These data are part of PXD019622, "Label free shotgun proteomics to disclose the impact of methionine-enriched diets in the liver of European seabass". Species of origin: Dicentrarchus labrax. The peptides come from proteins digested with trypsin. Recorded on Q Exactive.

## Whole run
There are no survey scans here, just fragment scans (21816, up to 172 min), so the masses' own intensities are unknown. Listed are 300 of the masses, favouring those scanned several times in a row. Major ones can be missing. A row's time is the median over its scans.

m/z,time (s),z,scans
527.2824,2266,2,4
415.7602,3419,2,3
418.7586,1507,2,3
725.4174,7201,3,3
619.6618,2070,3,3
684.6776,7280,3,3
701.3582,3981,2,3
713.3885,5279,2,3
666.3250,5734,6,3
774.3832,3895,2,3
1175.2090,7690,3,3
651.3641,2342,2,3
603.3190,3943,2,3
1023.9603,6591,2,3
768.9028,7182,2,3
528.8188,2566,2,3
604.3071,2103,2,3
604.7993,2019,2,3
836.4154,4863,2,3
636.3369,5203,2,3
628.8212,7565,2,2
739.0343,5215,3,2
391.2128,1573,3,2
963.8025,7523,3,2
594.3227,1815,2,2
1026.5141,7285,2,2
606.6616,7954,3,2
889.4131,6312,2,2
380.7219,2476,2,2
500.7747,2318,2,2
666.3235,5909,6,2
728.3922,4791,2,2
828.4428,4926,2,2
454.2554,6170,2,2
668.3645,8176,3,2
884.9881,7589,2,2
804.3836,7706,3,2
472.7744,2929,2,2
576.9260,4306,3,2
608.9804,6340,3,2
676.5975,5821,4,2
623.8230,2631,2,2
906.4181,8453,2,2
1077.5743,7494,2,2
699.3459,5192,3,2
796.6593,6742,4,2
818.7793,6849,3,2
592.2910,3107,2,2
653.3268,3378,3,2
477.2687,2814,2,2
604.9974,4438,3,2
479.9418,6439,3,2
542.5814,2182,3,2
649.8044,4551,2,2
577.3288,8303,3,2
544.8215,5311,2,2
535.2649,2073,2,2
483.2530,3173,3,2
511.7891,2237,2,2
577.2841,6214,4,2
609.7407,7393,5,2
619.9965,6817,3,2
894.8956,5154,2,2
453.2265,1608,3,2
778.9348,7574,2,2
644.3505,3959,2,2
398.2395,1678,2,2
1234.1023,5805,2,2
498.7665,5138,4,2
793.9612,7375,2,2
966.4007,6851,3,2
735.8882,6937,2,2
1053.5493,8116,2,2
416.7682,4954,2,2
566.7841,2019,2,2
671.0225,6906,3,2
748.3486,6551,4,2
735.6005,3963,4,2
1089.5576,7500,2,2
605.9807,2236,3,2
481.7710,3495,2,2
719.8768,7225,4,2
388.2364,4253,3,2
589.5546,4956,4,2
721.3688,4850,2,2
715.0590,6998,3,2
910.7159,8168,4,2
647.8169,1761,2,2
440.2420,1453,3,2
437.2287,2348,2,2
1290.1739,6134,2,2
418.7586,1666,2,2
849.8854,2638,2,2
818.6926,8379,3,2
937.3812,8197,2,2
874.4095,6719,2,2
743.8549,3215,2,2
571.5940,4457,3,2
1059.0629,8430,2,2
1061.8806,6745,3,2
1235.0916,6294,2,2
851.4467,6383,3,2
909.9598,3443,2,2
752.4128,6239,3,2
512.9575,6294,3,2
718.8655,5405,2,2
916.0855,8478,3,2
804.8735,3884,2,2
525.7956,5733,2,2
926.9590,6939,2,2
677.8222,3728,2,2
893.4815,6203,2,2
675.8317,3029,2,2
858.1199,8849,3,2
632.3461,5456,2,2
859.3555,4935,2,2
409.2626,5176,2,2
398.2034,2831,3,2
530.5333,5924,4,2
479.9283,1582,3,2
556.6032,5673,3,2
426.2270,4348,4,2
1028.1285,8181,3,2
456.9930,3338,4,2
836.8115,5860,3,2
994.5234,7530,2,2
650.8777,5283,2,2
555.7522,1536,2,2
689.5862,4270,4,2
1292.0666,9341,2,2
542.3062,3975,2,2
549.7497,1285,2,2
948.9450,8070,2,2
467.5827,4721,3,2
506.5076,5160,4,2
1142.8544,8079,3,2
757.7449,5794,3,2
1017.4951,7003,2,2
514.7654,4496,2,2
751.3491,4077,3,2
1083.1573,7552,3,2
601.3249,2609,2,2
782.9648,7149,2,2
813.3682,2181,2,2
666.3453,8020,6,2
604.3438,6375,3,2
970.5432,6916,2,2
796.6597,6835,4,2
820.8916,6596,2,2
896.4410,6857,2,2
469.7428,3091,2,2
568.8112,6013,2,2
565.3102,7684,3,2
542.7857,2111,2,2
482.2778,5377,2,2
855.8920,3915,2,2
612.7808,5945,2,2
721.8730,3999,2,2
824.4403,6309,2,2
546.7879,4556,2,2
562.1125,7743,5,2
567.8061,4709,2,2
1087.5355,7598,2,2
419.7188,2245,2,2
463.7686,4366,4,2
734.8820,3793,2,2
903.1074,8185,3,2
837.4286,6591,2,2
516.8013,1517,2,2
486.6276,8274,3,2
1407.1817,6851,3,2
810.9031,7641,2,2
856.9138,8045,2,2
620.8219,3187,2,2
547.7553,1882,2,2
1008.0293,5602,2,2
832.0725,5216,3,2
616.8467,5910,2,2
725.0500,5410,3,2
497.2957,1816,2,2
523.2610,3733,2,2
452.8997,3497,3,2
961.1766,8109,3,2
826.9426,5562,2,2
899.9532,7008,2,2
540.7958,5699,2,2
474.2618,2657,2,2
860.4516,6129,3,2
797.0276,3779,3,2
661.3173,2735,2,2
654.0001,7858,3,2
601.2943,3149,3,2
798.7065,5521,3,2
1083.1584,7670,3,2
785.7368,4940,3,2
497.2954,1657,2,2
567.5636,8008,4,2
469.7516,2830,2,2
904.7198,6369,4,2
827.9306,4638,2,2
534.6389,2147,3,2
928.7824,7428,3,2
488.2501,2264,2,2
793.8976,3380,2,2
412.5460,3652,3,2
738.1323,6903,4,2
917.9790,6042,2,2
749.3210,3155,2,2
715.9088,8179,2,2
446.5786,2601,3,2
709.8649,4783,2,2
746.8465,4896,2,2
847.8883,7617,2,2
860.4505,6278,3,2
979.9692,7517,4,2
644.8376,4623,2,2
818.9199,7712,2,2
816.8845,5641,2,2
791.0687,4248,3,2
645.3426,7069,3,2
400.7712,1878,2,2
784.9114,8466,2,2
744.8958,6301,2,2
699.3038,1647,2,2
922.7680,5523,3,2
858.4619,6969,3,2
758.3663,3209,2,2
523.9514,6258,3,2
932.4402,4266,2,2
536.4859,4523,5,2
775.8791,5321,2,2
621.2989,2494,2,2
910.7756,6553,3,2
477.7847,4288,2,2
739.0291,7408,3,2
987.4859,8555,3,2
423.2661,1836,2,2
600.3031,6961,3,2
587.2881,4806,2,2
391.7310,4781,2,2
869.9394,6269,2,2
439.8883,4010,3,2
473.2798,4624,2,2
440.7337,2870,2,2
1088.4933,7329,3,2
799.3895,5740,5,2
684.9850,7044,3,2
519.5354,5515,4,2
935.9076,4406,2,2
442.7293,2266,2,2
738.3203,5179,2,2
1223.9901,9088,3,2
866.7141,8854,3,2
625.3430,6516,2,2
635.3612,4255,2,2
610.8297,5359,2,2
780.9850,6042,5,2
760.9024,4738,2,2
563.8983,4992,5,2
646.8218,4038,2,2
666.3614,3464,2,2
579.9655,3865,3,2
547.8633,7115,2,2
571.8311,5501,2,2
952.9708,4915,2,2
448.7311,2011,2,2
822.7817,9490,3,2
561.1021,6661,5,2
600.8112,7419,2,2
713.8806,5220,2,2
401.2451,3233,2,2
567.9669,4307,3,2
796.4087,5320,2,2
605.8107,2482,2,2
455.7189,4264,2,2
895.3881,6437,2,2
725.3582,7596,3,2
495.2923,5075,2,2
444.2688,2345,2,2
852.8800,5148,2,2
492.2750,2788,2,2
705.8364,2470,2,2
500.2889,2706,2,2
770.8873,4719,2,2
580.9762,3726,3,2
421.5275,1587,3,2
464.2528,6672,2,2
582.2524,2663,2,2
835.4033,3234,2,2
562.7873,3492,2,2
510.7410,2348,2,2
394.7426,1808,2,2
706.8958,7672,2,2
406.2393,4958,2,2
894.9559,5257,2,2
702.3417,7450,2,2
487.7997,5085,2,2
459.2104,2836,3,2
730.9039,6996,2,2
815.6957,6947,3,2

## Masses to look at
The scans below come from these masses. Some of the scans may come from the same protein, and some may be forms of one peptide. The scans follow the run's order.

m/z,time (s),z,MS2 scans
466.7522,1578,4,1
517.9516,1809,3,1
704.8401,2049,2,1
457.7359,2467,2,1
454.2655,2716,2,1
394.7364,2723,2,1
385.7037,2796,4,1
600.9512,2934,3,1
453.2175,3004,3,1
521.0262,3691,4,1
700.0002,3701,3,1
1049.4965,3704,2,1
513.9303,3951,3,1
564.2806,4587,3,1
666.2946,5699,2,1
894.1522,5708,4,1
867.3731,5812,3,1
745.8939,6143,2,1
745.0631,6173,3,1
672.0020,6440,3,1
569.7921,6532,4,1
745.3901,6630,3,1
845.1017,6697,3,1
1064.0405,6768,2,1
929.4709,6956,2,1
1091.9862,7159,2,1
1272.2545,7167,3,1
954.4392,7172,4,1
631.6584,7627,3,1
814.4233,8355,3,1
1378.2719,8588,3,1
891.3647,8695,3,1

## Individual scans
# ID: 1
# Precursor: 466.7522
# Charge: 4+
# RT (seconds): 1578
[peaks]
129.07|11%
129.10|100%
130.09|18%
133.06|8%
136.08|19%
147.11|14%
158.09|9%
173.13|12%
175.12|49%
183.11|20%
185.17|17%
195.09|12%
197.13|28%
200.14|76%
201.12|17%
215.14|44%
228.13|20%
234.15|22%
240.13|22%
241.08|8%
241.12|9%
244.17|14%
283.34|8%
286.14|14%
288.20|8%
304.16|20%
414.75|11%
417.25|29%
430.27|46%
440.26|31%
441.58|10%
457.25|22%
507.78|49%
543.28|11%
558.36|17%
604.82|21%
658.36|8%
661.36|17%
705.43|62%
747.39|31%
Peptide call: KEIGDLGHTGPYRPPAR
Certainty: very likely
Source protein: Mitochondrial import inner membrane translocase subunit TIM44 (A0A8C4GLB9)
Peaks accounted for: 136.08 -> Y immonium; 158.09 -> y1-NH3; 175.12 -> y1; 240.13 -> b2-H2O; 241.12 -> b2-NH3; 286.14 -> int IGD; 440.26 -> y4; 457.25 -> y8++; 507.78 -> y9++; 543.28 -> b5; 604.82 -> y11++; 661.36 -> y12++; 747.39 -> y14++

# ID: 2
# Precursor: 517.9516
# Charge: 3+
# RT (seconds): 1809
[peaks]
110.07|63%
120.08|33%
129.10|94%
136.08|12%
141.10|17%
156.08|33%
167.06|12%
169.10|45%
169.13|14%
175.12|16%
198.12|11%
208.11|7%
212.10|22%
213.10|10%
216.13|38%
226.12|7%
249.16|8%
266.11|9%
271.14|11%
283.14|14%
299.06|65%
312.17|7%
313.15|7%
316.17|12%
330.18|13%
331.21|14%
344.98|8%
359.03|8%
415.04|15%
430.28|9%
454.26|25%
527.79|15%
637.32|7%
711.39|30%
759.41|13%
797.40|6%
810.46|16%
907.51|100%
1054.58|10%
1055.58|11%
Peptide call: SKNPAFPVGSHVVGR
Certainty: near certain
Source protein: Prostaglandin reductase 1 (LOC127379317, A0A8C4EBN5)
Peaks accounted for: 110.07 -> H immonium; 120.08 -> F immonium; 141.10 -> int PA-CO; 169.10 -> int PA; 175.12 -> y1; 198.12 -> b2-H2O; 212.10 -> int NP; 216.13 -> b2; 283.14 -> int NPA; 312.17 -> b3-H2O; 313.15 -> b3-NH3; 316.17 -> int PAF; 330.18 -> b3; 331.21 -> y3; 430.28 -> y4; 454.26 -> y9++; 527.79 -> y10++; 711.39 -> y7; 810.46 -> y8; 907.51 -> y9; 1054.58 -> y10; 1055.58 -> y10 isotope

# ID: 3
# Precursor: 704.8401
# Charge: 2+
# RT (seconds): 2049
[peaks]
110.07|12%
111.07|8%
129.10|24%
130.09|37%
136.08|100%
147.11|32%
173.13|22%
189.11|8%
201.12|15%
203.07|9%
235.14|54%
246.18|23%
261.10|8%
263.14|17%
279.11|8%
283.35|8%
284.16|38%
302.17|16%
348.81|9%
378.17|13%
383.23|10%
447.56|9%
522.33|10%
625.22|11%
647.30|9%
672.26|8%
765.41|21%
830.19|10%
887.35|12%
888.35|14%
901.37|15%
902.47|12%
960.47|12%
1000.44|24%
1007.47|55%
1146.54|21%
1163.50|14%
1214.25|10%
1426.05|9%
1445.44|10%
Peptide call: YVDEHQDLYVK
Certainty: near certain
Source protein: Cytosolic non-specific dipeptidase (cndp2, A0A8C4EXP8)
Peaks accounted for: 110.07 -> H immonium; 129.10 -> y1-H2O; 130.09 -> y1-NH3; 136.08 -> Y immonium; 147.11 -> y1; 235.14 -> a2; 246.18 -> y2; 263.14 -> b2; 378.17 -> b3; 522.33 -> y4; 765.41 -> y6; 887.35 -> b7; 902.47 -> y7; 1000.44 -> b8; 1146.54 -> y9; 1163.50 -> b9

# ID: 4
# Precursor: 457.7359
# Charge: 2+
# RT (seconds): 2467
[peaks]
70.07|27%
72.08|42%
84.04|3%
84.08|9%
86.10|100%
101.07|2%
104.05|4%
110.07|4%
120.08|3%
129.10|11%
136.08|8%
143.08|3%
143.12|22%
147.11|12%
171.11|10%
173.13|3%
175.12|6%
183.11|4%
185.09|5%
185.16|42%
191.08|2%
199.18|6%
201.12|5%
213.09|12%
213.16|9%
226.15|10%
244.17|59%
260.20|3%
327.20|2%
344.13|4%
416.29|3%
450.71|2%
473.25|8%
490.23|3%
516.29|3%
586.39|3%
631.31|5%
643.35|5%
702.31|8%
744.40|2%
Peptide call: LVPDMDPK
Certainty: near certain
Source protein: Cytosolic non-specific dipeptidase (cndp2, A0A8C4EXP8)
Peaks accounted for: 70.07 -> P immonium; 72.08 -> V immonium; 84.08 -> K-NH3 immonium; 86.10 -> L/I immonium; 104.05 -> M immonium; 129.10 -> y1-H2O; 147.11 -> y1; 185.09 -> int PD-CO; 185.16 -> a2; 213.09 -> int PD; 213.16 -> b2; 226.15 -> y2-H2O; 244.17 -> y2; 344.13 -> int PDM; 490.23 -> y4; 702.31 -> y6

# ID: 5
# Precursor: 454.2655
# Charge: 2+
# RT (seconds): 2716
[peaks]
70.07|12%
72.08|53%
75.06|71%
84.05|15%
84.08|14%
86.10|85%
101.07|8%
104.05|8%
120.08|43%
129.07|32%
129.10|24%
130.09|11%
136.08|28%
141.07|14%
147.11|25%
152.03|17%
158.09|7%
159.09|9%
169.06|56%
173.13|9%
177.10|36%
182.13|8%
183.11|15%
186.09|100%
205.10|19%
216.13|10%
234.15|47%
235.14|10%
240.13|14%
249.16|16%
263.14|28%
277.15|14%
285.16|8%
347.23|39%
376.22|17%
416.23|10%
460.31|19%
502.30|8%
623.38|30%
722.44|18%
Peptide call: GQVYILSK
Certainty: near certain
Source protein: Elongation factor Tu (tufm, A0A8P4GFF2)
Peaks accounted for: 72.08 -> V immonium; 84.05 -> Q-NH3 immonium; 84.08 -> K-NH3 immonium; 86.10 -> L/I immonium; 101.07 -> Q immonium; 129.10 -> y1-H2O; 130.09 -> y1-NH3; 136.08 -> Y immonium; 147.11 -> y1; 158.09 -> a2; 169.06 -> b2-NH3; 186.09 -> b2; 216.13 -> y2-H2O; 234.15 -> y2; 235.14 -> int VY-CO; 249.16 -> int YI-CO; 263.14 -> int VY; 277.15 -> int YI; 285.16 -> b3; 347.23 -> y3; 376.22 -> int VYI; 460.31 -> y4; 623.38 -> y5; 722.44 -> y6

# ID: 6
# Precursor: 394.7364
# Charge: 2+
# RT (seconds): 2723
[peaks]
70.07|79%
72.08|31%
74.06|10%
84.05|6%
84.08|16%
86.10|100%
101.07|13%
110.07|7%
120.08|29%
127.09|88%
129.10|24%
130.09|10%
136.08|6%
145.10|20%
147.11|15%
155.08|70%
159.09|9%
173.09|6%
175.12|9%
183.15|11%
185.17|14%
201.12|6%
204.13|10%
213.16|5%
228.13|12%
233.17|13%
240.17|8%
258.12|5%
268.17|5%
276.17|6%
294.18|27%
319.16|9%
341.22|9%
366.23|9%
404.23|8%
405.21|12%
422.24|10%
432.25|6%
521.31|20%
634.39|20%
Peptide call: GPIVQFK
Certainty: near certain
Source protein: Dihydrolipoamide acetyltransferase component of pyruvate dehydrogenase complex (dbt, A0A8C4DXP5)
Peaks accounted for: 70.07 -> P immonium; 72.08 -> V immonium; 84.05 -> Q-NH3 immonium; 84.08 -> K-NH3 immonium; 86.10 -> L/I immonium; 101.07 -> Q immonium; 120.08 -> F immonium; 127.09 -> a2; 129.10 -> y1-H2O; 130.09 -> y1-NH3; 147.11 -> y1; 155.08 -> b2; 185.17 -> int IV-CO; 213.16 -> int IV; 228.13 -> int VQ; 240.17 -> a3; 268.17 -> b3; 276.17 -> y2-H2O; 294.18 -> y2; 341.22 -> int IVQ; 366.23 -> y6++; 404.23 -> y3-H2O; 405.21 -> y3-NH3; 422.24 -> y3; 521.31 -> y4; 634.39 -> y5

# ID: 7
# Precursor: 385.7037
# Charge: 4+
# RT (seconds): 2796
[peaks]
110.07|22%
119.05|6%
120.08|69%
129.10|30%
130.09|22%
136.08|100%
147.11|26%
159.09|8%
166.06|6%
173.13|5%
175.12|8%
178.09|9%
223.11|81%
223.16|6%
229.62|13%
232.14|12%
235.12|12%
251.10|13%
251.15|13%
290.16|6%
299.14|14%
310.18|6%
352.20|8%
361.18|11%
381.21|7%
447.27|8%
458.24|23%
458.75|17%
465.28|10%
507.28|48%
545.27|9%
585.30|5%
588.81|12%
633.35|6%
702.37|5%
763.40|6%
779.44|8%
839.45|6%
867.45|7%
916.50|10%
Peptide call: LSYYPHRLESFK
Certainty: near certain
Source protein: Glycine N-methyltransferase (gnmt, A0A8P4JUS2)
Peaks accounted for: 110.07 -> H immonium; 120.08 -> F immonium; 129.10 -> y1-H2O; 130.09 -> y1-NH3; 136.08 -> Y immonium; 147.11 -> y1; 173.13 -> a2; 223.11 -> int SY-CO; 235.12 -> int PH; 251.10 -> int SY; 381.21 -> y3; 458.75 -> y7++; 507.28 -> y8++; 588.81 -> y9++; 633.35 -> int PHRLE; 779.44 -> y6; 916.50 -> y7

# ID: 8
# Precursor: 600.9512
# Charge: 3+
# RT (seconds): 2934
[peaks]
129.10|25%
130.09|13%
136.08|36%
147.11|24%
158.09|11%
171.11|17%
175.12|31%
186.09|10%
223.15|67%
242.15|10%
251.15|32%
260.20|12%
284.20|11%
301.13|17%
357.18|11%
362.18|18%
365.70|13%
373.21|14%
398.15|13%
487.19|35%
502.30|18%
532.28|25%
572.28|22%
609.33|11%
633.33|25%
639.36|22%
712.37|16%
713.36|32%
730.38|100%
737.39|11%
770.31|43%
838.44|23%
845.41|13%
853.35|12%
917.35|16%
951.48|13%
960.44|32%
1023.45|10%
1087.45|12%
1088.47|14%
Peptide call: HYDAILQDDPTNTAAR
Certainty: very likely
Source protein: ER membrane protein complex subunit 2 (A0A8P4K3Q7)
Peaks accounted for: 136.08 -> Y immonium; 158.09 -> y1-NH3; 175.12 -> y1; 242.15 -> int LQ; 301.13 -> b2; 357.18 -> b6++; 365.70 -> y7++; 398.15 -> b3-H2O; 487.19 -> b4; 532.28 -> y5; 633.33 -> y6; 712.37 -> y7-H2O; 713.36 -> b6; 730.38 -> y7; 845.41 -> y8; 960.44 -> y9

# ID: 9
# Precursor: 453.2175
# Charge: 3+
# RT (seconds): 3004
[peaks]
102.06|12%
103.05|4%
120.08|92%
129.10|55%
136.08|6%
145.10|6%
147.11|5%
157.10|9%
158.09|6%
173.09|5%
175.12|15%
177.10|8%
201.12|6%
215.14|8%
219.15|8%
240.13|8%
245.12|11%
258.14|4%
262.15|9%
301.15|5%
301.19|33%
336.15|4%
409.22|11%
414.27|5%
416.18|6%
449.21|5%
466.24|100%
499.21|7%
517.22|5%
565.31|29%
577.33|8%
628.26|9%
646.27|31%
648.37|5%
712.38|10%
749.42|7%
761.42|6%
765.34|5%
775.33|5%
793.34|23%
Peptide call: KGDDTEFVGFSR
Certainty: near certain
Source protein: Elongation factor Tu (tufm, A0A8P4GFF2)
Peaks accounted for: 102.06 -> E immonium; 120.08 -> F immonium; 129.10 -> int VG-CO; 157.10 -> int VG; 158.09 -> y1-NH3; 175.12 -> y1; 245.12 -> y2-NH3; 262.15 -> y2; 301.15 -> b3; 409.22 -> y3; 416.18 -> b4; 449.21 -> y4-NH3; 466.24 -> y4; 499.21 -> b5-H2O; 517.22 -> b5; 565.31 -> y5; 628.26 -> b6-H2O; 646.27 -> b6; 712.38 -> y6; 765.34 -> a7; 775.33 -> b7-H2O; 793.34 -> b7

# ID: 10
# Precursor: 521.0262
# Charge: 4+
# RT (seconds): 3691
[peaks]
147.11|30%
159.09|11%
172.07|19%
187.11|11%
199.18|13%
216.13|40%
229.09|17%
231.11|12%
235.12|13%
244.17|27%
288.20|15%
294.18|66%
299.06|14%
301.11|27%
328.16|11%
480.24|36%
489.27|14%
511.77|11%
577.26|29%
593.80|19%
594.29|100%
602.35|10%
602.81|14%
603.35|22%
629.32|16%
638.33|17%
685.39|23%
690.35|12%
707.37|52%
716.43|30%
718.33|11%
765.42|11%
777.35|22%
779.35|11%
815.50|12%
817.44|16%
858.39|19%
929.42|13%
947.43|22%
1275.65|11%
Peptide call: ISKPAPHWEGTAVINGEFK
Certainty: very likely
Source protein: thioredoxin-dependent peroxiredoxin (prdx4, A0A8J9RLU6)
Peaks accounted for: 147.11 -> y1; 159.09 -> W immonium; 172.07 -> int NG; 216.13 -> int SK; 235.12 -> int PH; 294.18 -> y2; 301.11 -> int NGE; 480.24 -> y4; 577.26 -> y5-NH3; 593.80 -> b11-H2O++; 594.29 -> y5; 602.81 -> b11++; 629.32 -> b12-H2O++; 638.33 -> b12++; 690.35 -> y6-NH3; 707.37 -> y6; 718.33 -> int PAPHWE; 1275.65 -> b12

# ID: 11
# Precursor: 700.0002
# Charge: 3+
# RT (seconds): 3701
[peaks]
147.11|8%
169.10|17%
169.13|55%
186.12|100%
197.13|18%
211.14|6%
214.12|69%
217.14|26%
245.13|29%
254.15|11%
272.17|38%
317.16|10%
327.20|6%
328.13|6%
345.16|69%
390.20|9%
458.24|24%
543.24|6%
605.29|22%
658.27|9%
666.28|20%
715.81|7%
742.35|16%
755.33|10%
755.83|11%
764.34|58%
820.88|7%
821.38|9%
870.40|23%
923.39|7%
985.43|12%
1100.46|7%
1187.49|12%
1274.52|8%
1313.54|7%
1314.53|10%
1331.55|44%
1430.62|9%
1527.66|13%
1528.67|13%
Peptide call: NVMLLPVGSSDDGAHSQNEK
Certainty: near certain
Source protein: Cytosolic non-specific dipeptidase (cndp2, A0A8C4EXP8)
Peaks accounted for: 147.11 -> y1; 169.13 -> int PV-CO; 186.12 -> a2; 197.13 -> int PV; 211.14 -> int LP; 214.12 -> b2; 217.14 -> int ML-CO; 245.13 -> int ML; 254.15 -> int PVG; 317.16 -> a3; 328.13 -> b3-NH3; 345.16 -> b3; 390.20 -> y3; 458.24 -> b4; 543.24 -> int PVGSSD; 605.29 -> y5; 666.28 -> y13++; 715.81 -> y14++; 742.35 -> y6; 755.33 -> y15-H2O++; 755.83 -> y15-NH3++; 764.34 -> y15++; 820.88 -> y16++; 821.38 -> y16++ isotope; 870.40 -> y8; 985.43 -> y9; 1100.46 -> y10; 1187.49 -> y11; 1274.52 -> y12; 1313.54 -> y13-H2O; 1314.53 -> y13-NH3; 1331.55 -> y13; 1430.62 -> y14; 1527.66 -> y15; 1528.67 -> y15 isotope

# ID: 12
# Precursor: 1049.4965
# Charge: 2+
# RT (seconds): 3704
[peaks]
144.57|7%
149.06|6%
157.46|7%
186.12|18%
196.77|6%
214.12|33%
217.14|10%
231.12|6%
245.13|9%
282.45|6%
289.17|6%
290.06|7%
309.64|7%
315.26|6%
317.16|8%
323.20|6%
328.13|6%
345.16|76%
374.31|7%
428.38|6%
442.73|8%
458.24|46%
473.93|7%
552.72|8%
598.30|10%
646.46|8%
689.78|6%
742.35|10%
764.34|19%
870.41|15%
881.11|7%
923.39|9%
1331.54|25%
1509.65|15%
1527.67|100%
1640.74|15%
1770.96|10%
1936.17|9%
Same neutral mass as scan 11, at another charge and at about the same time. Recurring here: that scan's b2, b3, b4, y6, y8, y13, y15 and y15++.
Peptide call: NVMLLPVGSSDDGAHSQNEK
Certainty: very likely
Source protein: Cytosolic non-specific dipeptidase (cndp2, A0A8C4EXP8)
Peaks accounted for: 186.12 -> a2; 214.12 -> b2; 217.14 -> int ML-CO; 231.12 -> int VM; 245.13 -> int ML; 317.16 -> a3; 328.13 -> b3-NH3; 345.16 -> b3; 458.24 -> b4; 742.35 -> y6; 764.34 -> y15++; 870.41 -> y8; 1331.54 -> y13; 1509.65 -> y15-H2O; 1527.67 -> y15; 1640.74 -> y16

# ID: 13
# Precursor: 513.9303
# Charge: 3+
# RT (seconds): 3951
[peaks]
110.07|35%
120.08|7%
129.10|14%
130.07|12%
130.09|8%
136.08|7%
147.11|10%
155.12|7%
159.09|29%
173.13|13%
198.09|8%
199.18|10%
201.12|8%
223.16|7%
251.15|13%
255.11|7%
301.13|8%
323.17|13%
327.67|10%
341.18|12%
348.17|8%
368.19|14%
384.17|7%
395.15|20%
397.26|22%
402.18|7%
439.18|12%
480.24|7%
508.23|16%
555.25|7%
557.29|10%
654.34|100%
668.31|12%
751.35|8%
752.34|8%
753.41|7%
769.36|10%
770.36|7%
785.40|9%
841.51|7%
Peptide call: QGSIWNTVPC[Carbamidomethyl]HLK
Certainty: very likely
Source protein: L-type lectin-like domain-containing protein (lman2, A0A8P4GA98)
Peaks accounted for: 110.07 -> H immonium; 129.10 -> y1-H2O; 130.09 -> y1-NH3; 147.11 -> y1; 159.09 -> W immonium; 173.13 -> int SI-CO; 201.12 -> int SI; 223.16 -> int HL-CO; 251.15 -> int HL; 255.11 -> b3-H2O; 301.13 -> int WN; 327.67 -> y5++; 368.19 -> b4-H2O; 384.17 -> int WNT-H2O; 395.15 -> int PC[Carbamidomethyl]H; 397.26 -> y3; 402.18 -> int WNT; 508.23 -> int PC[Carbamidomethyl]HL; 555.25 -> b5-NH3; 557.29 -> y4; 654.34 -> y5; 668.31 -> b6-H2O; 753.41 -> y6; 769.36 -> b7-H2O

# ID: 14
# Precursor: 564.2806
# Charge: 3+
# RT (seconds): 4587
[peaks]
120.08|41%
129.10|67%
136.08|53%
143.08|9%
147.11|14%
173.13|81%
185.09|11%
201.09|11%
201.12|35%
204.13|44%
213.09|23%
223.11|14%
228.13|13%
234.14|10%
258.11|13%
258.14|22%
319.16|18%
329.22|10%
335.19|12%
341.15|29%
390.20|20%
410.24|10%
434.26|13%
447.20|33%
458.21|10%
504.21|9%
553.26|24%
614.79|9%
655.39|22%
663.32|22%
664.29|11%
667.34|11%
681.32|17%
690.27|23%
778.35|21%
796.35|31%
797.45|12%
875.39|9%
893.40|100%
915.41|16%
Peptide call: SLGVAAEGLPDQYADGK
Certainty: near certain
Source protein: Glycine N-methyltransferase (gnmt, A0A8P4JUS2)
Peaks accounted for: 129.10 -> y1-H2O; 136.08 -> Y immonium; 143.08 -> int AA; 147.11 -> y1; 173.13 -> a2; 185.09 -> int PD-CO; 201.09 -> int AE; 201.12 -> b2; 204.13 -> y2; 213.09 -> int PD; 228.13 -> int GVA; 258.11 -> int AEG; 258.14 -> b3; 319.16 -> y3; 341.15 -> int PDQ; 390.20 -> y4; 410.24 -> b5-H2O; 447.20 -> y8++; 504.21 -> int PDQY; 553.26 -> y5; 664.29 -> y6-NH3; 667.34 -> b8-H2O; 681.32 -> y6; 690.27 -> int PDQYAD; 796.35 -> y7; 875.39 -> y8-H2O; 893.40 -> y8

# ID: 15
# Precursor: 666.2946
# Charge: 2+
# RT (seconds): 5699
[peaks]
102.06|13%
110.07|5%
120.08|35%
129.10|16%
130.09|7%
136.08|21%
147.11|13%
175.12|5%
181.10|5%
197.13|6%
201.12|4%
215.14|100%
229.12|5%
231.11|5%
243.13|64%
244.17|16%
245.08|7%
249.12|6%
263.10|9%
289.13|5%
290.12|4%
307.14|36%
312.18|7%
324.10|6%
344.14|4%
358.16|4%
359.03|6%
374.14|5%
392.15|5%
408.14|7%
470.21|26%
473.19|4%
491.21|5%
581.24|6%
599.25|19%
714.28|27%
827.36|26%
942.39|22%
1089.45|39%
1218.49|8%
Peptide call: IEFDLDEYC[Carbamidomethyl]K
Certainty: near certain
Source protein: Cytosolic non-specific dipeptidase (cndp2, A0A8C4EXP8)
Peaks accounted for: 102.06 -> E immonium; 120.08 -> F immonium; 129.10 -> y1-H2O; 130.09 -> y1-NH3; 136.08 -> Y immonium; 147.11 -> y1; 201.12 -> int DL-CO; 215.14 -> a2; 229.12 -> int DL; 243.13 -> b2; 245.08 -> int DE; 263.10 -> int FD; 289.13 -> y2-H2O; 290.12 -> y2-NH3; 307.14 -> y2; 324.10 -> int YC[Carbamidomethyl]; 344.14 -> int DLD; 358.16 -> int LDE; 374.14 -> int EFD-H2O; 392.15 -> int EFD; 408.14 -> int DEY; 470.21 -> y3; 473.19 -> int DLDE; 491.21 -> int FDLD; 581.24 -> y4-H2O; 599.25 -> y4; 714.28 -> y5; 827.36 -> y6; 942.39 -> y7; 1089.45 -> y8; 1218.49 -> y9

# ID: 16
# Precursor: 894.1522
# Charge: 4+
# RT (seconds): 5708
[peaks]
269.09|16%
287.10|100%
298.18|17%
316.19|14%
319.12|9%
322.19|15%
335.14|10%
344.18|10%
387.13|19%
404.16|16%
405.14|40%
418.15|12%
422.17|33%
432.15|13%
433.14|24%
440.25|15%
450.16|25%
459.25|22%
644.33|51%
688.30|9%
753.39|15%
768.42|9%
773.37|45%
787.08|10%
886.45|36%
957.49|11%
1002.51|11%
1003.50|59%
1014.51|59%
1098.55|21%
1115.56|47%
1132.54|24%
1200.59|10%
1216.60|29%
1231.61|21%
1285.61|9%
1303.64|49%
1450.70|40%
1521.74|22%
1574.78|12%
Peptide call: DNGYVTPVKDQGQC[Carbamidomethyl]GSC[Carbamidomethyl]WAFSTTGALEGQHFR
Certainty: very likely
Source protein: Cathepsin La (A0A8C4NVS4)
Peaks accounted for: 269.09 -> b3-H2O; 287.10 -> b3; 298.18 -> int VTP; 322.19 -> y2; 335.14 -> int NGY; 418.15 -> int C[Carbamidomethyl]WA; 422.17 -> a4; 432.15 -> b4-H2O; 433.14 -> b4-NH3; 440.25 -> int PVKD; 450.16 -> b4; 459.25 -> y3; 644.33 -> y5; 773.37 -> y6; 886.45 -> y7; 957.49 -> y8; 1014.51 -> y9; 1115.56 -> y10; 1216.60 -> y11; 1303.64 -> y12; 1450.70 -> y13; 1521.74 -> y14

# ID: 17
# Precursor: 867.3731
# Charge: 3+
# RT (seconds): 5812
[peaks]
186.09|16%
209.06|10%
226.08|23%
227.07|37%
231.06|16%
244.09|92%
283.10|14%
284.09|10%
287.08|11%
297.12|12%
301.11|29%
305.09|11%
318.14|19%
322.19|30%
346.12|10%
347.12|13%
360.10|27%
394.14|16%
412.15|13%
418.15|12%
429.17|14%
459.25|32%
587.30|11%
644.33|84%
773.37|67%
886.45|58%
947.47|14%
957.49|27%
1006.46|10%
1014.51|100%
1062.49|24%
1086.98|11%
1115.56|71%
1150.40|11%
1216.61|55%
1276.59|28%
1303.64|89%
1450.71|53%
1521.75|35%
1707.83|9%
Relative to scan 16, the neutral mass is about 973.48 Da lighter. The peaks in common include that scan's y7, y8, y9, y10, y11, y12, y13 and y14.
Peptide call: DQGQC[Carbamidomethyl]GSC[Carbamidomethyl]WAFSTTGALEGQHFR
Certainty: near certain
Source protein: Cathepsin La (A0A8C4NVS4)
Peaks accounted for: 186.09 -> int QG; 226.08 -> b2-H2O; 227.07 -> b2-NH3; 244.09 -> b2; 283.10 -> b3-H2O; 284.09 -> b3-NH3; 287.08 -> int C[Carbamidomethyl]GS-H2O; 301.11 -> b3; 305.09 -> int C[Carbamidomethyl]GS; 322.19 -> y2; 346.12 -> int GQC[Carbamidomethyl]; 347.12 -> int C[Carbamidomethyl]W; 412.15 -> b4-NH3; 418.15 -> int C[Carbamidomethyl]WA; 429.17 -> b4; 459.25 -> y3; 587.30 -> y4; 644.33 -> y5; 773.37 -> y6; 886.45 -> y7; 957.49 -> y8; 1006.46 -> y18++; 1014.51 -> y9; 1115.56 -> y10; 1150.40 -> b10; 1216.61 -> y11; 1303.64 -> y12; 1450.71 -> y13; 1521.75 -> y14; 1707.83 -> y15

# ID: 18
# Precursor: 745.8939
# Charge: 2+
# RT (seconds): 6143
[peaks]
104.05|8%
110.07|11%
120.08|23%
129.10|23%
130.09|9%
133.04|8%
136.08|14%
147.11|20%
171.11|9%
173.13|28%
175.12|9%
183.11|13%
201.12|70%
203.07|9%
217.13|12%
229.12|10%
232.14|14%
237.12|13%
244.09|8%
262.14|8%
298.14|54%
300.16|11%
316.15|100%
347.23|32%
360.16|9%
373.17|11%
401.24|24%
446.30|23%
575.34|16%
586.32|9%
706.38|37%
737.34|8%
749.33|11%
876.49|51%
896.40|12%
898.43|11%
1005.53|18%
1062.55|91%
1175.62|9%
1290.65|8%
Peptide call: LSDIGEGIMEVTVK
Certainty: near certain
Source protein: Dihydrolipoamide acetyltransferase component of pyruvate dehydrogenase complex (dbt, A0A8C4DXP5)
Peaks accounted for: 104.05 -> M immonium; 129.10 -> y1-H2O; 130.09 -> y1-NH3; 147.11 -> y1; 171.11 -> int IG; 173.13 -> a2; 183.11 -> b2-H2O; 201.12 -> b2; 203.07 -> int SD; 229.12 -> int DI; 244.09 -> int GEG; 298.14 -> b3-H2O; 300.16 -> int IGE; 316.15 -> b3; 347.23 -> y3; 360.16 -> int MEV; 373.17 -> int SDIG; 446.30 -> y4; 575.34 -> y5; 706.38 -> y6; 876.49 -> y8; 898.43 -> b9-H2O; 1005.53 -> y9; 1062.55 -> y10; 1175.62 -> y11; 1290.65 -> y12

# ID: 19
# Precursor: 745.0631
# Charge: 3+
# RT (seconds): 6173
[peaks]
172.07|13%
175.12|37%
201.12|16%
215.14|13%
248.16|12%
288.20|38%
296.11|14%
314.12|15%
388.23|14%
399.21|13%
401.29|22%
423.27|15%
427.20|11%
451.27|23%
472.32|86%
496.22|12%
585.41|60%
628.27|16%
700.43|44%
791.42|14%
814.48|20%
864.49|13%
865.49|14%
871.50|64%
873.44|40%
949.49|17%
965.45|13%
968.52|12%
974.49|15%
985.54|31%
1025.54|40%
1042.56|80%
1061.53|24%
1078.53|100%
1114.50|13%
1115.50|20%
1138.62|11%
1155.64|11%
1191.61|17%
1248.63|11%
Peptide call: ITVHPGWTGELGNGNDIAILR
Certainty: near certain
Source protein: Peptidase S1 domain-containing protein (LOC127369341, A0A8P4GE74)
Peaks accounted for: 172.07 -> int GN; 175.12 -> y1; 201.12 -> int TV; 215.14 -> b2; 288.20 -> y2; 401.29 -> y3; 423.27 -> a4; 451.27 -> b4; 472.32 -> y4; 585.41 -> y5; 628.27 -> int PGWTGE; 700.43 -> y6; 791.42 -> b7; 814.48 -> y7; 871.50 -> y8; 949.49 -> b9; 968.52 -> y9-NH3; 985.54 -> y9; 1025.54 -> y10-NH3; 1042.56 -> y10; 1078.53 -> b10; 1138.62 -> y11-NH3; 1155.64 -> y11; 1191.61 -> b11; 1248.63 -> b12

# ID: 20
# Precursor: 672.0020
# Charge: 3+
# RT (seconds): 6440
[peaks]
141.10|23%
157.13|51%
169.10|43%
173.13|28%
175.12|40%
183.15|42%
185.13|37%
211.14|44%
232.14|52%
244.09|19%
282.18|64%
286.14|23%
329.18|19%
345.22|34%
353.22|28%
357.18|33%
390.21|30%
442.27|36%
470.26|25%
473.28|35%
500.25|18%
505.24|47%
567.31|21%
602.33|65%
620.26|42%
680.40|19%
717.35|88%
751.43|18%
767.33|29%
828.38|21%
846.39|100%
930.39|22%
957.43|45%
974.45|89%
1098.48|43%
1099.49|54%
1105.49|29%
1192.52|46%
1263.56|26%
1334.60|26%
Peptide call: LADGLPLAASMQEDEQLGR
Certainty: near certain
Source protein: SEC22 homolog B, vesicle trafficking protein b (sec22bb, A0A8P4GKE9)
Peaks accounted for: 157.13 -> a2; 175.12 -> y1; 183.15 -> int LP-CO; 185.13 -> b2; 211.14 -> int LP; 232.14 -> y2; 244.09 -> int ADG; 282.18 -> int PLA; 286.14 -> int DGL; 329.18 -> a4; 345.22 -> y3; 353.22 -> int PLAA; 357.18 -> b4; 442.27 -> a5; 470.26 -> b5; 473.28 -> y4; 567.31 -> b6; 602.33 -> y5; 680.40 -> b7; 717.35 -> y6; 751.43 -> b8; 828.38 -> y7-H2O; 846.39 -> y7; 957.43 -> y8-NH3; 974.45 -> y8; 1105.49 -> y9; 1192.52 -> y10; 1263.56 -> y11; 1334.60 -> y12

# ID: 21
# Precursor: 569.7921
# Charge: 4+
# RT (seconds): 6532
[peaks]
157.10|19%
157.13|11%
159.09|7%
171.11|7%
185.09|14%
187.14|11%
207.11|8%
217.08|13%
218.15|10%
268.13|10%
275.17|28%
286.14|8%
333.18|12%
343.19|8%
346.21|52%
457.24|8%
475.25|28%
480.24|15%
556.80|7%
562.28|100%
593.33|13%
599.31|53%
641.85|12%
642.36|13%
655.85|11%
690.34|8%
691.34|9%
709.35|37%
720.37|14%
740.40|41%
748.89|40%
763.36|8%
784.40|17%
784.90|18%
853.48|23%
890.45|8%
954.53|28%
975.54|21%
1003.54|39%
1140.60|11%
Peptide call: WRYPSLSLHGIEGAFSEAGAK
Certainty: near certain
Source protein: Cytosolic non-specific dipeptidase (cndp2, A0A8C4EXP8)
Peaks accounted for: 157.10 -> int PS-CO; 159.09 -> W immonium; 171.11 -> int GI; 185.09 -> int PS; 217.08 -> int SE; 218.15 -> y2; 275.17 -> y3; 343.19 -> b2; 346.21 -> y4; 457.24 -> y5-H2O; 475.25 -> y5; 562.28 -> y6; 599.31 -> b10++; 655.85 -> b11++; 690.34 -> b5; 691.34 -> y7-H2O; 709.35 -> y7; 720.37 -> b12++; 748.89 -> b13++; 763.36 -> y8-NH3; 784.40 -> b14++; 784.90 -> y16-H2O++; 890.45 -> b7; 975.54 -> a8; 1003.54 -> b8; 1140.60 -> b9

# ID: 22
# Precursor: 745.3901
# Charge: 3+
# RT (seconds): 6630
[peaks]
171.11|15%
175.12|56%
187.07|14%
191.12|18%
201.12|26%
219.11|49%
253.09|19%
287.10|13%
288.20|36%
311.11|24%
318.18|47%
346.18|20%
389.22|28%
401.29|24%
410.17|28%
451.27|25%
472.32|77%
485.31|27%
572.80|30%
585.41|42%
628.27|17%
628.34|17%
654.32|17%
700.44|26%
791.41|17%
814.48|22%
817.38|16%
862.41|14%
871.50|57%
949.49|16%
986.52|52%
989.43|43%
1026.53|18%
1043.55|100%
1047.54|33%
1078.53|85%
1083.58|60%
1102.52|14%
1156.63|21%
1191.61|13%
Relative to scan 19, this peptide measures about 0.98 Da heavier. The peaks in common include scan 19's y1, y2, y3, y4, y5, y6, y7 and y8. Moved by the same mass: that scan's y9 to 986.52, y10 to 1043.55, y11 to 1156.63.
Peptide call: ITVHPGWTGELGN[Deamidated]GNDIAILR
Certainty: near certain
Source protein: Peptidase S1 domain-containing protein (LOC127369341, A0A8P4GE74)
Peaks accounted for: 171.11 -> int LG; 175.12 -> y1; 187.07 -> int GE; 201.12 -> int TV; 287.10 -> int N[Deamidated]GN; 288.20 -> y2; 401.29 -> y3; 451.27 -> b4; 472.32 -> y4; 585.41 -> y5; 628.27 -> int PGWTGE; 700.44 -> y6; 814.48 -> y7; 871.50 -> y8; 949.49 -> b9; 986.52 -> y9; 1026.53 -> y10-NH3; 1043.55 -> y10; 1078.53 -> b10; 1156.63 -> y11; 1191.61 -> b11

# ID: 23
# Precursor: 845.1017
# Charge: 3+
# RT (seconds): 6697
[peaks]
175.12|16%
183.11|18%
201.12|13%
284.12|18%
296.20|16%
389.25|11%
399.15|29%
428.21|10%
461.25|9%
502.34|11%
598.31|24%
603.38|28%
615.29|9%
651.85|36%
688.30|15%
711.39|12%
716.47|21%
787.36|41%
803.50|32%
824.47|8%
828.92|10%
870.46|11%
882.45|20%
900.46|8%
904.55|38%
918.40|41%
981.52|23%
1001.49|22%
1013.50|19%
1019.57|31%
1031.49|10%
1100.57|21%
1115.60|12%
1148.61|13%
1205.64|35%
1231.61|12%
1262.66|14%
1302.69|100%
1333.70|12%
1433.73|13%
Peptide call: VTLPSDKEMVMPGEDTSLTLTLR
Certainty: near certain
Source protein: Elongation factor Tu (tufm, A0A8P4GFF2)
Peaks accounted for: 175.12 -> y1; 183.11 -> b2-H2O; 201.12 -> b2; 284.12 -> int PGE; 296.20 -> b3-H2O; 389.25 -> y3; 399.15 -> int PGED; 428.21 -> int PSDK; 502.34 -> y4; 603.38 -> y5; 651.85 -> y12++; 688.30 -> int PSDKEM; 716.47 -> y6; 803.50 -> y7; 870.46 -> b8; 904.55 -> y8; 1001.49 -> b9; 1019.57 -> y9; 1100.57 -> b10; 1148.61 -> y10; 1205.64 -> y11; 1231.61 -> b11; 1302.69 -> y12; 1433.73 -> y13

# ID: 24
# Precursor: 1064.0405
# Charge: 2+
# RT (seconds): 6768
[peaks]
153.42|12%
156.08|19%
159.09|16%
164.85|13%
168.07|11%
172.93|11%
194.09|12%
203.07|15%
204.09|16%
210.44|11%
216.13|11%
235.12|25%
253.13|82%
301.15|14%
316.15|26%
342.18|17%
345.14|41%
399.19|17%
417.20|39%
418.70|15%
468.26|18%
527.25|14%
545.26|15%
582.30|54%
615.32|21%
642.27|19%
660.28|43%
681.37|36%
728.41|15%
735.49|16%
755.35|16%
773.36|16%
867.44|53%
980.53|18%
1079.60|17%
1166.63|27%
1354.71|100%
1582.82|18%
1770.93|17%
Peptide call: SDLTQDISTSVLWVNSKPH
Certainty: near certain
Source protein: Glycine N-methyltransferase (gnmt, A0A8P4JUS2)
Peaks accounted for: 156.08 -> y1; 159.09 -> W immonium; 203.07 -> b2; 216.13 -> int SK; 235.12 -> y2-H2O; 253.13 -> y2; 301.15 -> int VNS; 316.15 -> b3; 345.14 -> int TQD; 399.19 -> b4-H2O; 417.20 -> b4; 468.26 -> y4; 527.25 -> b5-H2O; 545.26 -> b5; 582.30 -> y5; 642.27 -> b6-H2O; 660.28 -> b6; 681.37 -> y6; 755.35 -> b7-H2O; 773.36 -> b7; 867.44 -> y7; 980.53 -> y8; 1079.60 -> y9; 1166.63 -> y10; 1354.71 -> y12; 1582.82 -> y14

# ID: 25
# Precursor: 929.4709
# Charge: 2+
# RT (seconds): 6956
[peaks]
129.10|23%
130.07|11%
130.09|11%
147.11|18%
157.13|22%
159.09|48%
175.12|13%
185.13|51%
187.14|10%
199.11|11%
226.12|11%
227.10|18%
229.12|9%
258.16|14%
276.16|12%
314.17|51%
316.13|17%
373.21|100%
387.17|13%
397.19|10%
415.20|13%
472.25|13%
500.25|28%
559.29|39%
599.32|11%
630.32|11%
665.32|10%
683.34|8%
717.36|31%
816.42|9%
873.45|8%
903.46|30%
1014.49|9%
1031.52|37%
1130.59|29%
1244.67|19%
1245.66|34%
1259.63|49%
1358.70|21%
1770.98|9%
Peptide call: LAEWVEVQSVSAWPEK
Certainty: near certain
Source protein: Cytosolic non-specific dipeptidase (cndp2, A0A8C4EXP8)
Peaks accounted for: 129.10 -> y1-H2O; 130.09 -> y1-NH3; 147.11 -> y1; 157.13 -> a2; 159.09 -> W immonium; 185.13 -> b2; 199.11 -> int PE-CO; 227.10 -> int PE; 229.12 -> int VE; 276.16 -> y2; 314.17 -> b3; 316.13 -> int EW; 373.21 -> y3; 387.17 -> int AEW; 397.19 -> int EWV-H2O; 415.20 -> int EWV; 472.25 -> a4; 500.25 -> b4; 559.29 -> y4; 599.32 -> b5; 630.32 -> y5; 717.36 -> y6; 816.42 -> y7; 903.46 -> y8; 1014.49 -> y9-NH3; 1031.52 -> y9; 1130.59 -> y10; 1259.63 -> y11; 1358.70 -> y12

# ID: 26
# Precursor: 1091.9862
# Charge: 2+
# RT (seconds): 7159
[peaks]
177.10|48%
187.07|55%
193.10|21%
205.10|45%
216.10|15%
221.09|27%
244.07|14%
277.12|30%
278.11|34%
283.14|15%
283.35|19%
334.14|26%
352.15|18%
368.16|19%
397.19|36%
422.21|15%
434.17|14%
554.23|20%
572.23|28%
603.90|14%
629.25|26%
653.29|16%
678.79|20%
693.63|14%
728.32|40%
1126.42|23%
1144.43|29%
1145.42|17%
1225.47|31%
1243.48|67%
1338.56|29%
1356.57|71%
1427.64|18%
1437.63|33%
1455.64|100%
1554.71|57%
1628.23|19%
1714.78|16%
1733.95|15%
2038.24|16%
Peptide call: EC[Carbamidomethyl]SSEELDHGVLVVGYGFEG
Certainty: very likely
Source protein: Cathepsin La (A0A8C4NVS4)
Peaks accounted for: 177.10 -> int GF-CO; 187.07 -> y2-H2O; 193.10 -> int GY-CO; 205.10 -> int GF; 221.09 -> int GY; 277.12 -> int FE; 278.11 -> int GYG; 334.14 -> y3-H2O; 352.15 -> y3; 368.16 -> int YGF; 554.23 -> y5-H2O; 572.23 -> y5; 629.25 -> y6; 678.79 -> b12++; 728.32 -> y7; 1126.42 -> b10-H2O; 1225.47 -> b11-H2O; 1243.48 -> b11; 1338.56 -> b12-H2O; 1356.57 -> b12; 1427.64 -> a13; 1437.63 -> b13-H2O; 1455.64 -> b13; 1554.71 -> b14

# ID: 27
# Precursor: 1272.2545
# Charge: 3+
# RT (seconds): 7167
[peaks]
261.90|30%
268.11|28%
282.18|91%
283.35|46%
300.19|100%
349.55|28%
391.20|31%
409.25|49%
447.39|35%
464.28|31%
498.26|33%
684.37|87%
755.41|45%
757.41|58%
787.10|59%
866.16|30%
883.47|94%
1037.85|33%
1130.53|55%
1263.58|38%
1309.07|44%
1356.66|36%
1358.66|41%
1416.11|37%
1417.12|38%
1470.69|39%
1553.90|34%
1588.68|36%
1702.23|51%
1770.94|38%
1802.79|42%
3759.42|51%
Peptide call: LVSLSEQNLVDC[Carbamidomethyl]SRPEGNEGC[Carbamidomethyl]NGGLMDQAFQYVK
Certainty: very likely
Source protein: Cathepsin La (A0A8C4NVS4)
Peaks accounted for: 282.18 -> b3-H2O; 300.19 -> b3; 391.20 -> int QYV; 409.25 -> y3; 684.37 -> y5; 755.41 -> y6; 757.41 -> b7; 883.47 -> y7; 1309.07 -> y23++; 1356.66 -> y12; 1358.66 -> b12; 1416.11 -> y25++; 1470.69 -> y13

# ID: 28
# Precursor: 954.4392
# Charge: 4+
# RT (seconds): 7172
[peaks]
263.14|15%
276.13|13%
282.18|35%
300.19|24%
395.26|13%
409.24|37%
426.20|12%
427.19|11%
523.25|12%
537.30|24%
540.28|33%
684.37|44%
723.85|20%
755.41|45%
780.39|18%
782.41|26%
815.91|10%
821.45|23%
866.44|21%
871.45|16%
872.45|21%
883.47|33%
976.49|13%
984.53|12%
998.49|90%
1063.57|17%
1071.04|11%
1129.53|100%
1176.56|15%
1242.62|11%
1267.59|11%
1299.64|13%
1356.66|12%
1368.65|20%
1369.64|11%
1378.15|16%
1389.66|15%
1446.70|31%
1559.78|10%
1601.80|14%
The same neutral mass as scan 27, in a different charge state and at about the same time. Recurring here: that scan's b3, y3, y5, y6, y7 and y12.
Peptide call: LVSLSEQNLVDC[Carbamidomethyl]SRPEGNEGC[Carbamidomethyl]NGGLMDQAFQYVK
Certainty: very likely
Source protein: Cathepsin La (A0A8C4NVS4)
Peaks accounted for: 263.14 -> int YV; 276.13 -> int FQ; 282.18 -> b3-H2O; 300.19 -> b3; 395.26 -> b4-H2O; 409.24 -> y3; 537.30 -> y4; 684.37 -> y5; 755.41 -> y6; 866.44 -> y7-NH3; 871.45 -> b8; 883.47 -> y7; 984.53 -> b9; 998.49 -> y8; 1129.53 -> y9; 1242.62 -> y10; 1299.64 -> y11; 1356.66 -> y12; 1601.80 -> b14

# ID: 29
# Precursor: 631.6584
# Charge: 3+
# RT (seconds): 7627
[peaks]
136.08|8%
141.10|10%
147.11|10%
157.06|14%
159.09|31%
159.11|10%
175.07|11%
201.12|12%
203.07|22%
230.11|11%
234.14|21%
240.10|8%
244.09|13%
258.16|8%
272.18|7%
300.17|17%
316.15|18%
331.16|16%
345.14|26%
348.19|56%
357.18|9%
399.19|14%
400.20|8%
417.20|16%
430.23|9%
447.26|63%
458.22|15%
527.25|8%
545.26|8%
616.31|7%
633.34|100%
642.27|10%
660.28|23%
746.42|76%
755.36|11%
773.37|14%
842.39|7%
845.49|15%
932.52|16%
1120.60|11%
Relative to scan 24, the neutral mass is about 234.11 Da lighter. Recurring here: scan 24's b2, b3, b4, b5, b6 and b7. Shifted by that mass: that scan's y4 to 234.14 (y2 here), y5 to 348.19 (y3 here), y6 to 447.26 (y4 here), y7 to 633.34 (y5 here), y8 to 746.42 (y6 here).
Peptide call: SDLTQDISTSVLWVNSK
Certainty: near certain
Source protein: Glycine N-methyltransferase (gnmt, A0A8P4JUS2)
Peaks accounted for: 147.11 -> y1; 159.09 -> W immonium; 175.07 -> a2; 201.12 -> int IS; 203.07 -> b2; 230.11 -> int TQ; 234.14 -> y2; 244.09 -> int QD; 272.18 -> int LW-CO; 300.17 -> int LW; 316.15 -> b3; 331.16 -> y3-NH3; 345.14 -> int TQD; 348.19 -> y3; 357.18 -> int QDI; 399.19 -> b4-H2O; 400.20 -> int WVN; 417.20 -> b4; 430.23 -> y4-NH3; 447.26 -> y4; 458.22 -> int DLTQ; 527.25 -> b5-H2O; 545.26 -> b5; 616.31 -> y5-NH3; 633.34 -> y5; 642.27 -> b6-H2O; 660.28 -> b6; 746.42 -> y6; 755.36 -> b7-H2O; 773.37 -> b7; 842.39 -> b8-H2O; 845.49 -> y7; 932.52 -> y8; 1120.60 -> y10

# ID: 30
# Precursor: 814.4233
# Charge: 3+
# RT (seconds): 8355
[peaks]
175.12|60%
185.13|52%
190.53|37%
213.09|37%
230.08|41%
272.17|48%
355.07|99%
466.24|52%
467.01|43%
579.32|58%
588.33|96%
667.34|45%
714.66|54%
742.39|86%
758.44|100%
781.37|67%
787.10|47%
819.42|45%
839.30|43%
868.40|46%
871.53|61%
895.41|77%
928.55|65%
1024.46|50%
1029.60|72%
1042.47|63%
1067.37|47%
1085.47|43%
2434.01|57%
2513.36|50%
Peptide call: HGIC[Carbamidomethyl]VVDNFLGAETGLGILDNVK
Certainty: very likely
Source protein: hypoxia-inducible factor-proline dioxygenase (egln1a, A0A8C4IKI5)
Peaks accounted for: 588.33 -> y5; 758.44 -> y7; 781.37 -> b7; 871.53 -> y8; 895.41 -> b8; 928.55 -> y9; 1024.46 -> b9-H2O; 1029.60 -> y10; 1042.47 -> b9

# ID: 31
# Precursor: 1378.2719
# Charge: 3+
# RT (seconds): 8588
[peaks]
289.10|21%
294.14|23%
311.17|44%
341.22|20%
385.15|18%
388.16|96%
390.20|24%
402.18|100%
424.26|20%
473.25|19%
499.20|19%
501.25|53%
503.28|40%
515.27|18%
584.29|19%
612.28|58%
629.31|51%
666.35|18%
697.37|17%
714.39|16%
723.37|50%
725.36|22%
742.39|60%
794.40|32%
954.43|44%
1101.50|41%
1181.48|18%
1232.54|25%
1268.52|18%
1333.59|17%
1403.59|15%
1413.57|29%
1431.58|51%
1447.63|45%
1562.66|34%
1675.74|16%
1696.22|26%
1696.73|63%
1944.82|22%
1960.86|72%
Peptide call: LQC[Carbamidomethyl]LNIPILSDEDC[Carbamidomethyl]HNSYPGMIDNTMFC[Carbamidomethyl]AGYLEGGK
Certainty: very likely
Source protein: a variant or close relative of trypsin (A0A8P4K5A2)
Peaks accounted for: 289.10 -> int QC[Carbamidomethyl]; 341.22 -> int LNI; 385.15 -> b3-NH3; 388.16 -> int C[Carbamidomethyl]LN; 390.20 -> y4; 402.18 -> b3; 501.25 -> int C[Carbamidomethyl]LNI; 503.28 -> y5; 515.27 -> b4; 612.28 -> b5-NH3; 629.31 -> b5; 666.35 -> y6; 714.39 -> a6; 723.37 -> y7; 725.36 -> b6-NH3; 742.39 -> b6; 794.40 -> y8; 954.43 -> y9; 1101.50 -> y10; 1232.54 -> y11; 1333.59 -> y12; 1447.63 -> y13; 1562.66 -> y14; 1675.74 -> y15; 1696.22 -> y30++; 1696.73 -> b29-H2O++; 1960.86 -> y18

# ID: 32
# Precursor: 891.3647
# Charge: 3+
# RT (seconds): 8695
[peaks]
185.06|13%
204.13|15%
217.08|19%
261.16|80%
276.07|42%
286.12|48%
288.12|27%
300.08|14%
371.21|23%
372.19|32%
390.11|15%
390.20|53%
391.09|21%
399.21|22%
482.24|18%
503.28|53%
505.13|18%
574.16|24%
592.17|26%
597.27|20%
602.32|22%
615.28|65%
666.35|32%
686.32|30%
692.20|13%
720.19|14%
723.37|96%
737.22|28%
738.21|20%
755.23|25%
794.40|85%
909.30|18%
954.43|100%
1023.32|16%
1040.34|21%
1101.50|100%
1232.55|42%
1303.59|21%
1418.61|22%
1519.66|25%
Peptide call: DC[Carbamidomethyl]DNSYPGMITDAMFC[Carbamidomethyl]AGYLEGGK
Certainty: near certain
Source protein: trypsin (A0A8P4K5A2)
Peaks accounted for: 204.13 -> y2; 217.08 -> int TD; 261.16 -> y3; 276.07 -> b2; 286.12 -> int PGM; 288.12 -> int TDA; 372.19 -> y4-H2O; 390.11 -> int C[Carbamidomethyl]DN; 390.20 -> y4; 391.09 -> b3; 399.21 -> int PGMI; 503.28 -> y5; 505.13 -> b4; 574.16 -> b5-H2O; 592.17 -> b5; 615.28 -> int PGMITD; 666.35 -> y6; 723.37 -> y7; 737.22 -> b6-H2O; 738.21 -> b6-NH3; 755.23 -> b6; 794.40 -> y8; 909.30 -> b8; 954.43 -> y9; 1023.32 -> b9-NH3; 1040.34 -> b9; 1101.50 -> y10; 1232.55 -> y11; 1303.59 -> y12; 1418.61 -> y13; 1519.66 -> y14

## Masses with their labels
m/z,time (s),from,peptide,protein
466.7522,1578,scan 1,KEIGDLGHTGPYRPPAR,Mitochondrial import inner membrane translocase subunit TIM44 (A0A8C4GLB9)
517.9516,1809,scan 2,SKNPAFPVGSHVVGR,Prostaglandin reductase 1 (A0A8C4EBN5)
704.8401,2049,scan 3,YVDEHQDLYVK,cndp2
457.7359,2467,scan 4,LVPDMDPK,cndp2
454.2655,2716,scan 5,GQVYILSK,tufm
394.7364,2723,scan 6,GPIVQFK,dbt
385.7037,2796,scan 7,LSYYPHRLESFK,gnmt
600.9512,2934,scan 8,HYDAILQDDPTNTAAR,ER membrane protein complex subunit 2 (A0A8P4K3Q7)
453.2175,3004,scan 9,KGDDTEFVGFSR,tufm
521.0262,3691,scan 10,ISKPAPHWEGTAVINGEFK,prdx4
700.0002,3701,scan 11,NVMLLPVGSSDDGAHSQNEK,cndp2
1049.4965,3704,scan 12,NVMLLPVGSSDDGAHSQNEK,cndp2
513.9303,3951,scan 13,QGSIWNTVPC[Carbamidomethyl]HLK,lman2
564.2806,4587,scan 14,SLGVAAEGLPDQYADGK,gnmt
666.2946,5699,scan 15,IEFDLDEYC[Carbamidomethyl]K,cndp2
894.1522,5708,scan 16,DNGYVTPVKDQGQC[Carbamidomethyl]GSC[Carbamidomethyl]WAFSTTGALEGQHFR,Cathepsin La (A0A8C4NVS4)
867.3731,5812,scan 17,DQGQC[Carbamidomethyl]GSC[Carbamidomethyl]WAFSTTGALEGQHFR,Cathepsin La (A0A8C4NVS4)
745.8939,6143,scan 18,LSDIGEGIMEVTVK,dbt
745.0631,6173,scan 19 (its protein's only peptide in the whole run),ITVHPGWTGELGNGNDIAILR,Peptidase S1 domain-containing protein (A0A8P4GE74) (rests on one peptide)
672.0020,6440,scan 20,LADGLPLAASMQEDEQLGR,sec22bb
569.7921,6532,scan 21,WRYPSLSLHGIEGAFSEAGAK,cndp2
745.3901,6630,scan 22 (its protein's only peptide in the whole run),ITVHPGWTGELGN[Deamidated]GNDIAILR,Peptidase S1 domain-containing protein (A0A8P4GE74) (rests on one peptide)
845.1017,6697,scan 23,VTLPSDKEMVMPGEDTSLTLTLR,tufm
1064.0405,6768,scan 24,SDLTQDISTSVLWVNSKPH,gnmt
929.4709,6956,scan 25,LAEWVEVQSVSAWPEK,cndp2
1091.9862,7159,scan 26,EC[Carbamidomethyl]SSEELDHGVLVVGYGFEG,Cathepsin La (A0A8C4NVS4)
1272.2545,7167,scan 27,LVSLSEQNLVDC[Carbamidomethyl]SRPEGNEGC[Carbamidomethyl]NGGLMDQAFQYVK,Cathepsin La (A0A8C4NVS4)
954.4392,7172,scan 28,LVSLSEQNLVDC[Carbamidomethyl]SRPEGNEGC[Carbamidomethyl]NGGLMDQAFQYVK,Cathepsin La (A0A8C4NVS4)
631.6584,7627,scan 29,SDLTQDISTSVLWVNSK,gnmt
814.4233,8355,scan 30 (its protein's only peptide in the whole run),HGIC[Carbamidomethyl]VVDNFLGAETGLGILDNVK,egln1a (rests on one peptide)
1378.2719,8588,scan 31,LQC[Carbamidomethyl]LNIPILSDEDC[Carbamidomethyl]HNSYPGMIDNTMFC[Carbamidomethyl]AGYLEGGK,a variant or close relative of trypsin (A0A8P4K5A2)
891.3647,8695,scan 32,DC[Carbamidomethyl]DNSYPGMITDAMFC[Carbamidomethyl]AGYLEGGK,trypsin (A0A8P4K5A2)

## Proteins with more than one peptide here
- Scans 3, 4, 11, 12, 15, 21 and 25: 6 peptides of Cytosolic non-specific dipeptidase (cndp2, A0A8C4EXP8). These scans cover residues 10-20, 22-37, 280-289, 309-329, 344-351 and 431-450 of its 469 residues.
- Scans 5, 9 and 23: 3 peptides of Elongation factor Tu (tufm, A0A8P4GFF2). These scans cover residues 289-300, 357-364 and 392-414 of its 453 residues.
- Scans 6 and 18: 2 peptides of Dihydrolipoamide acetyltransferase component of pyruvate dehydrogenase complex (dbt, A0A8C4DXP5). These scans cover residues 62-82 of its 496 residues.
- Scans 7, 14, 24 and 29: 4 peptides of Glycine N-methyltransferase (gnmt, A0A8P4JUS2). These scans cover residues 19-35, 207-225 and 251-262 of its 303 residues.
- Scans 16, 17, 26, 27 and 28: 4 peptides of Cathepsin La (A0A8C4NVS4). These scans cover residues 128-159, 164-197 and 276-295 of its 341 residues.
- Scans 31 and 32: 2 peptides of trypsin (A0A8P4K5A2) or of its close relatives.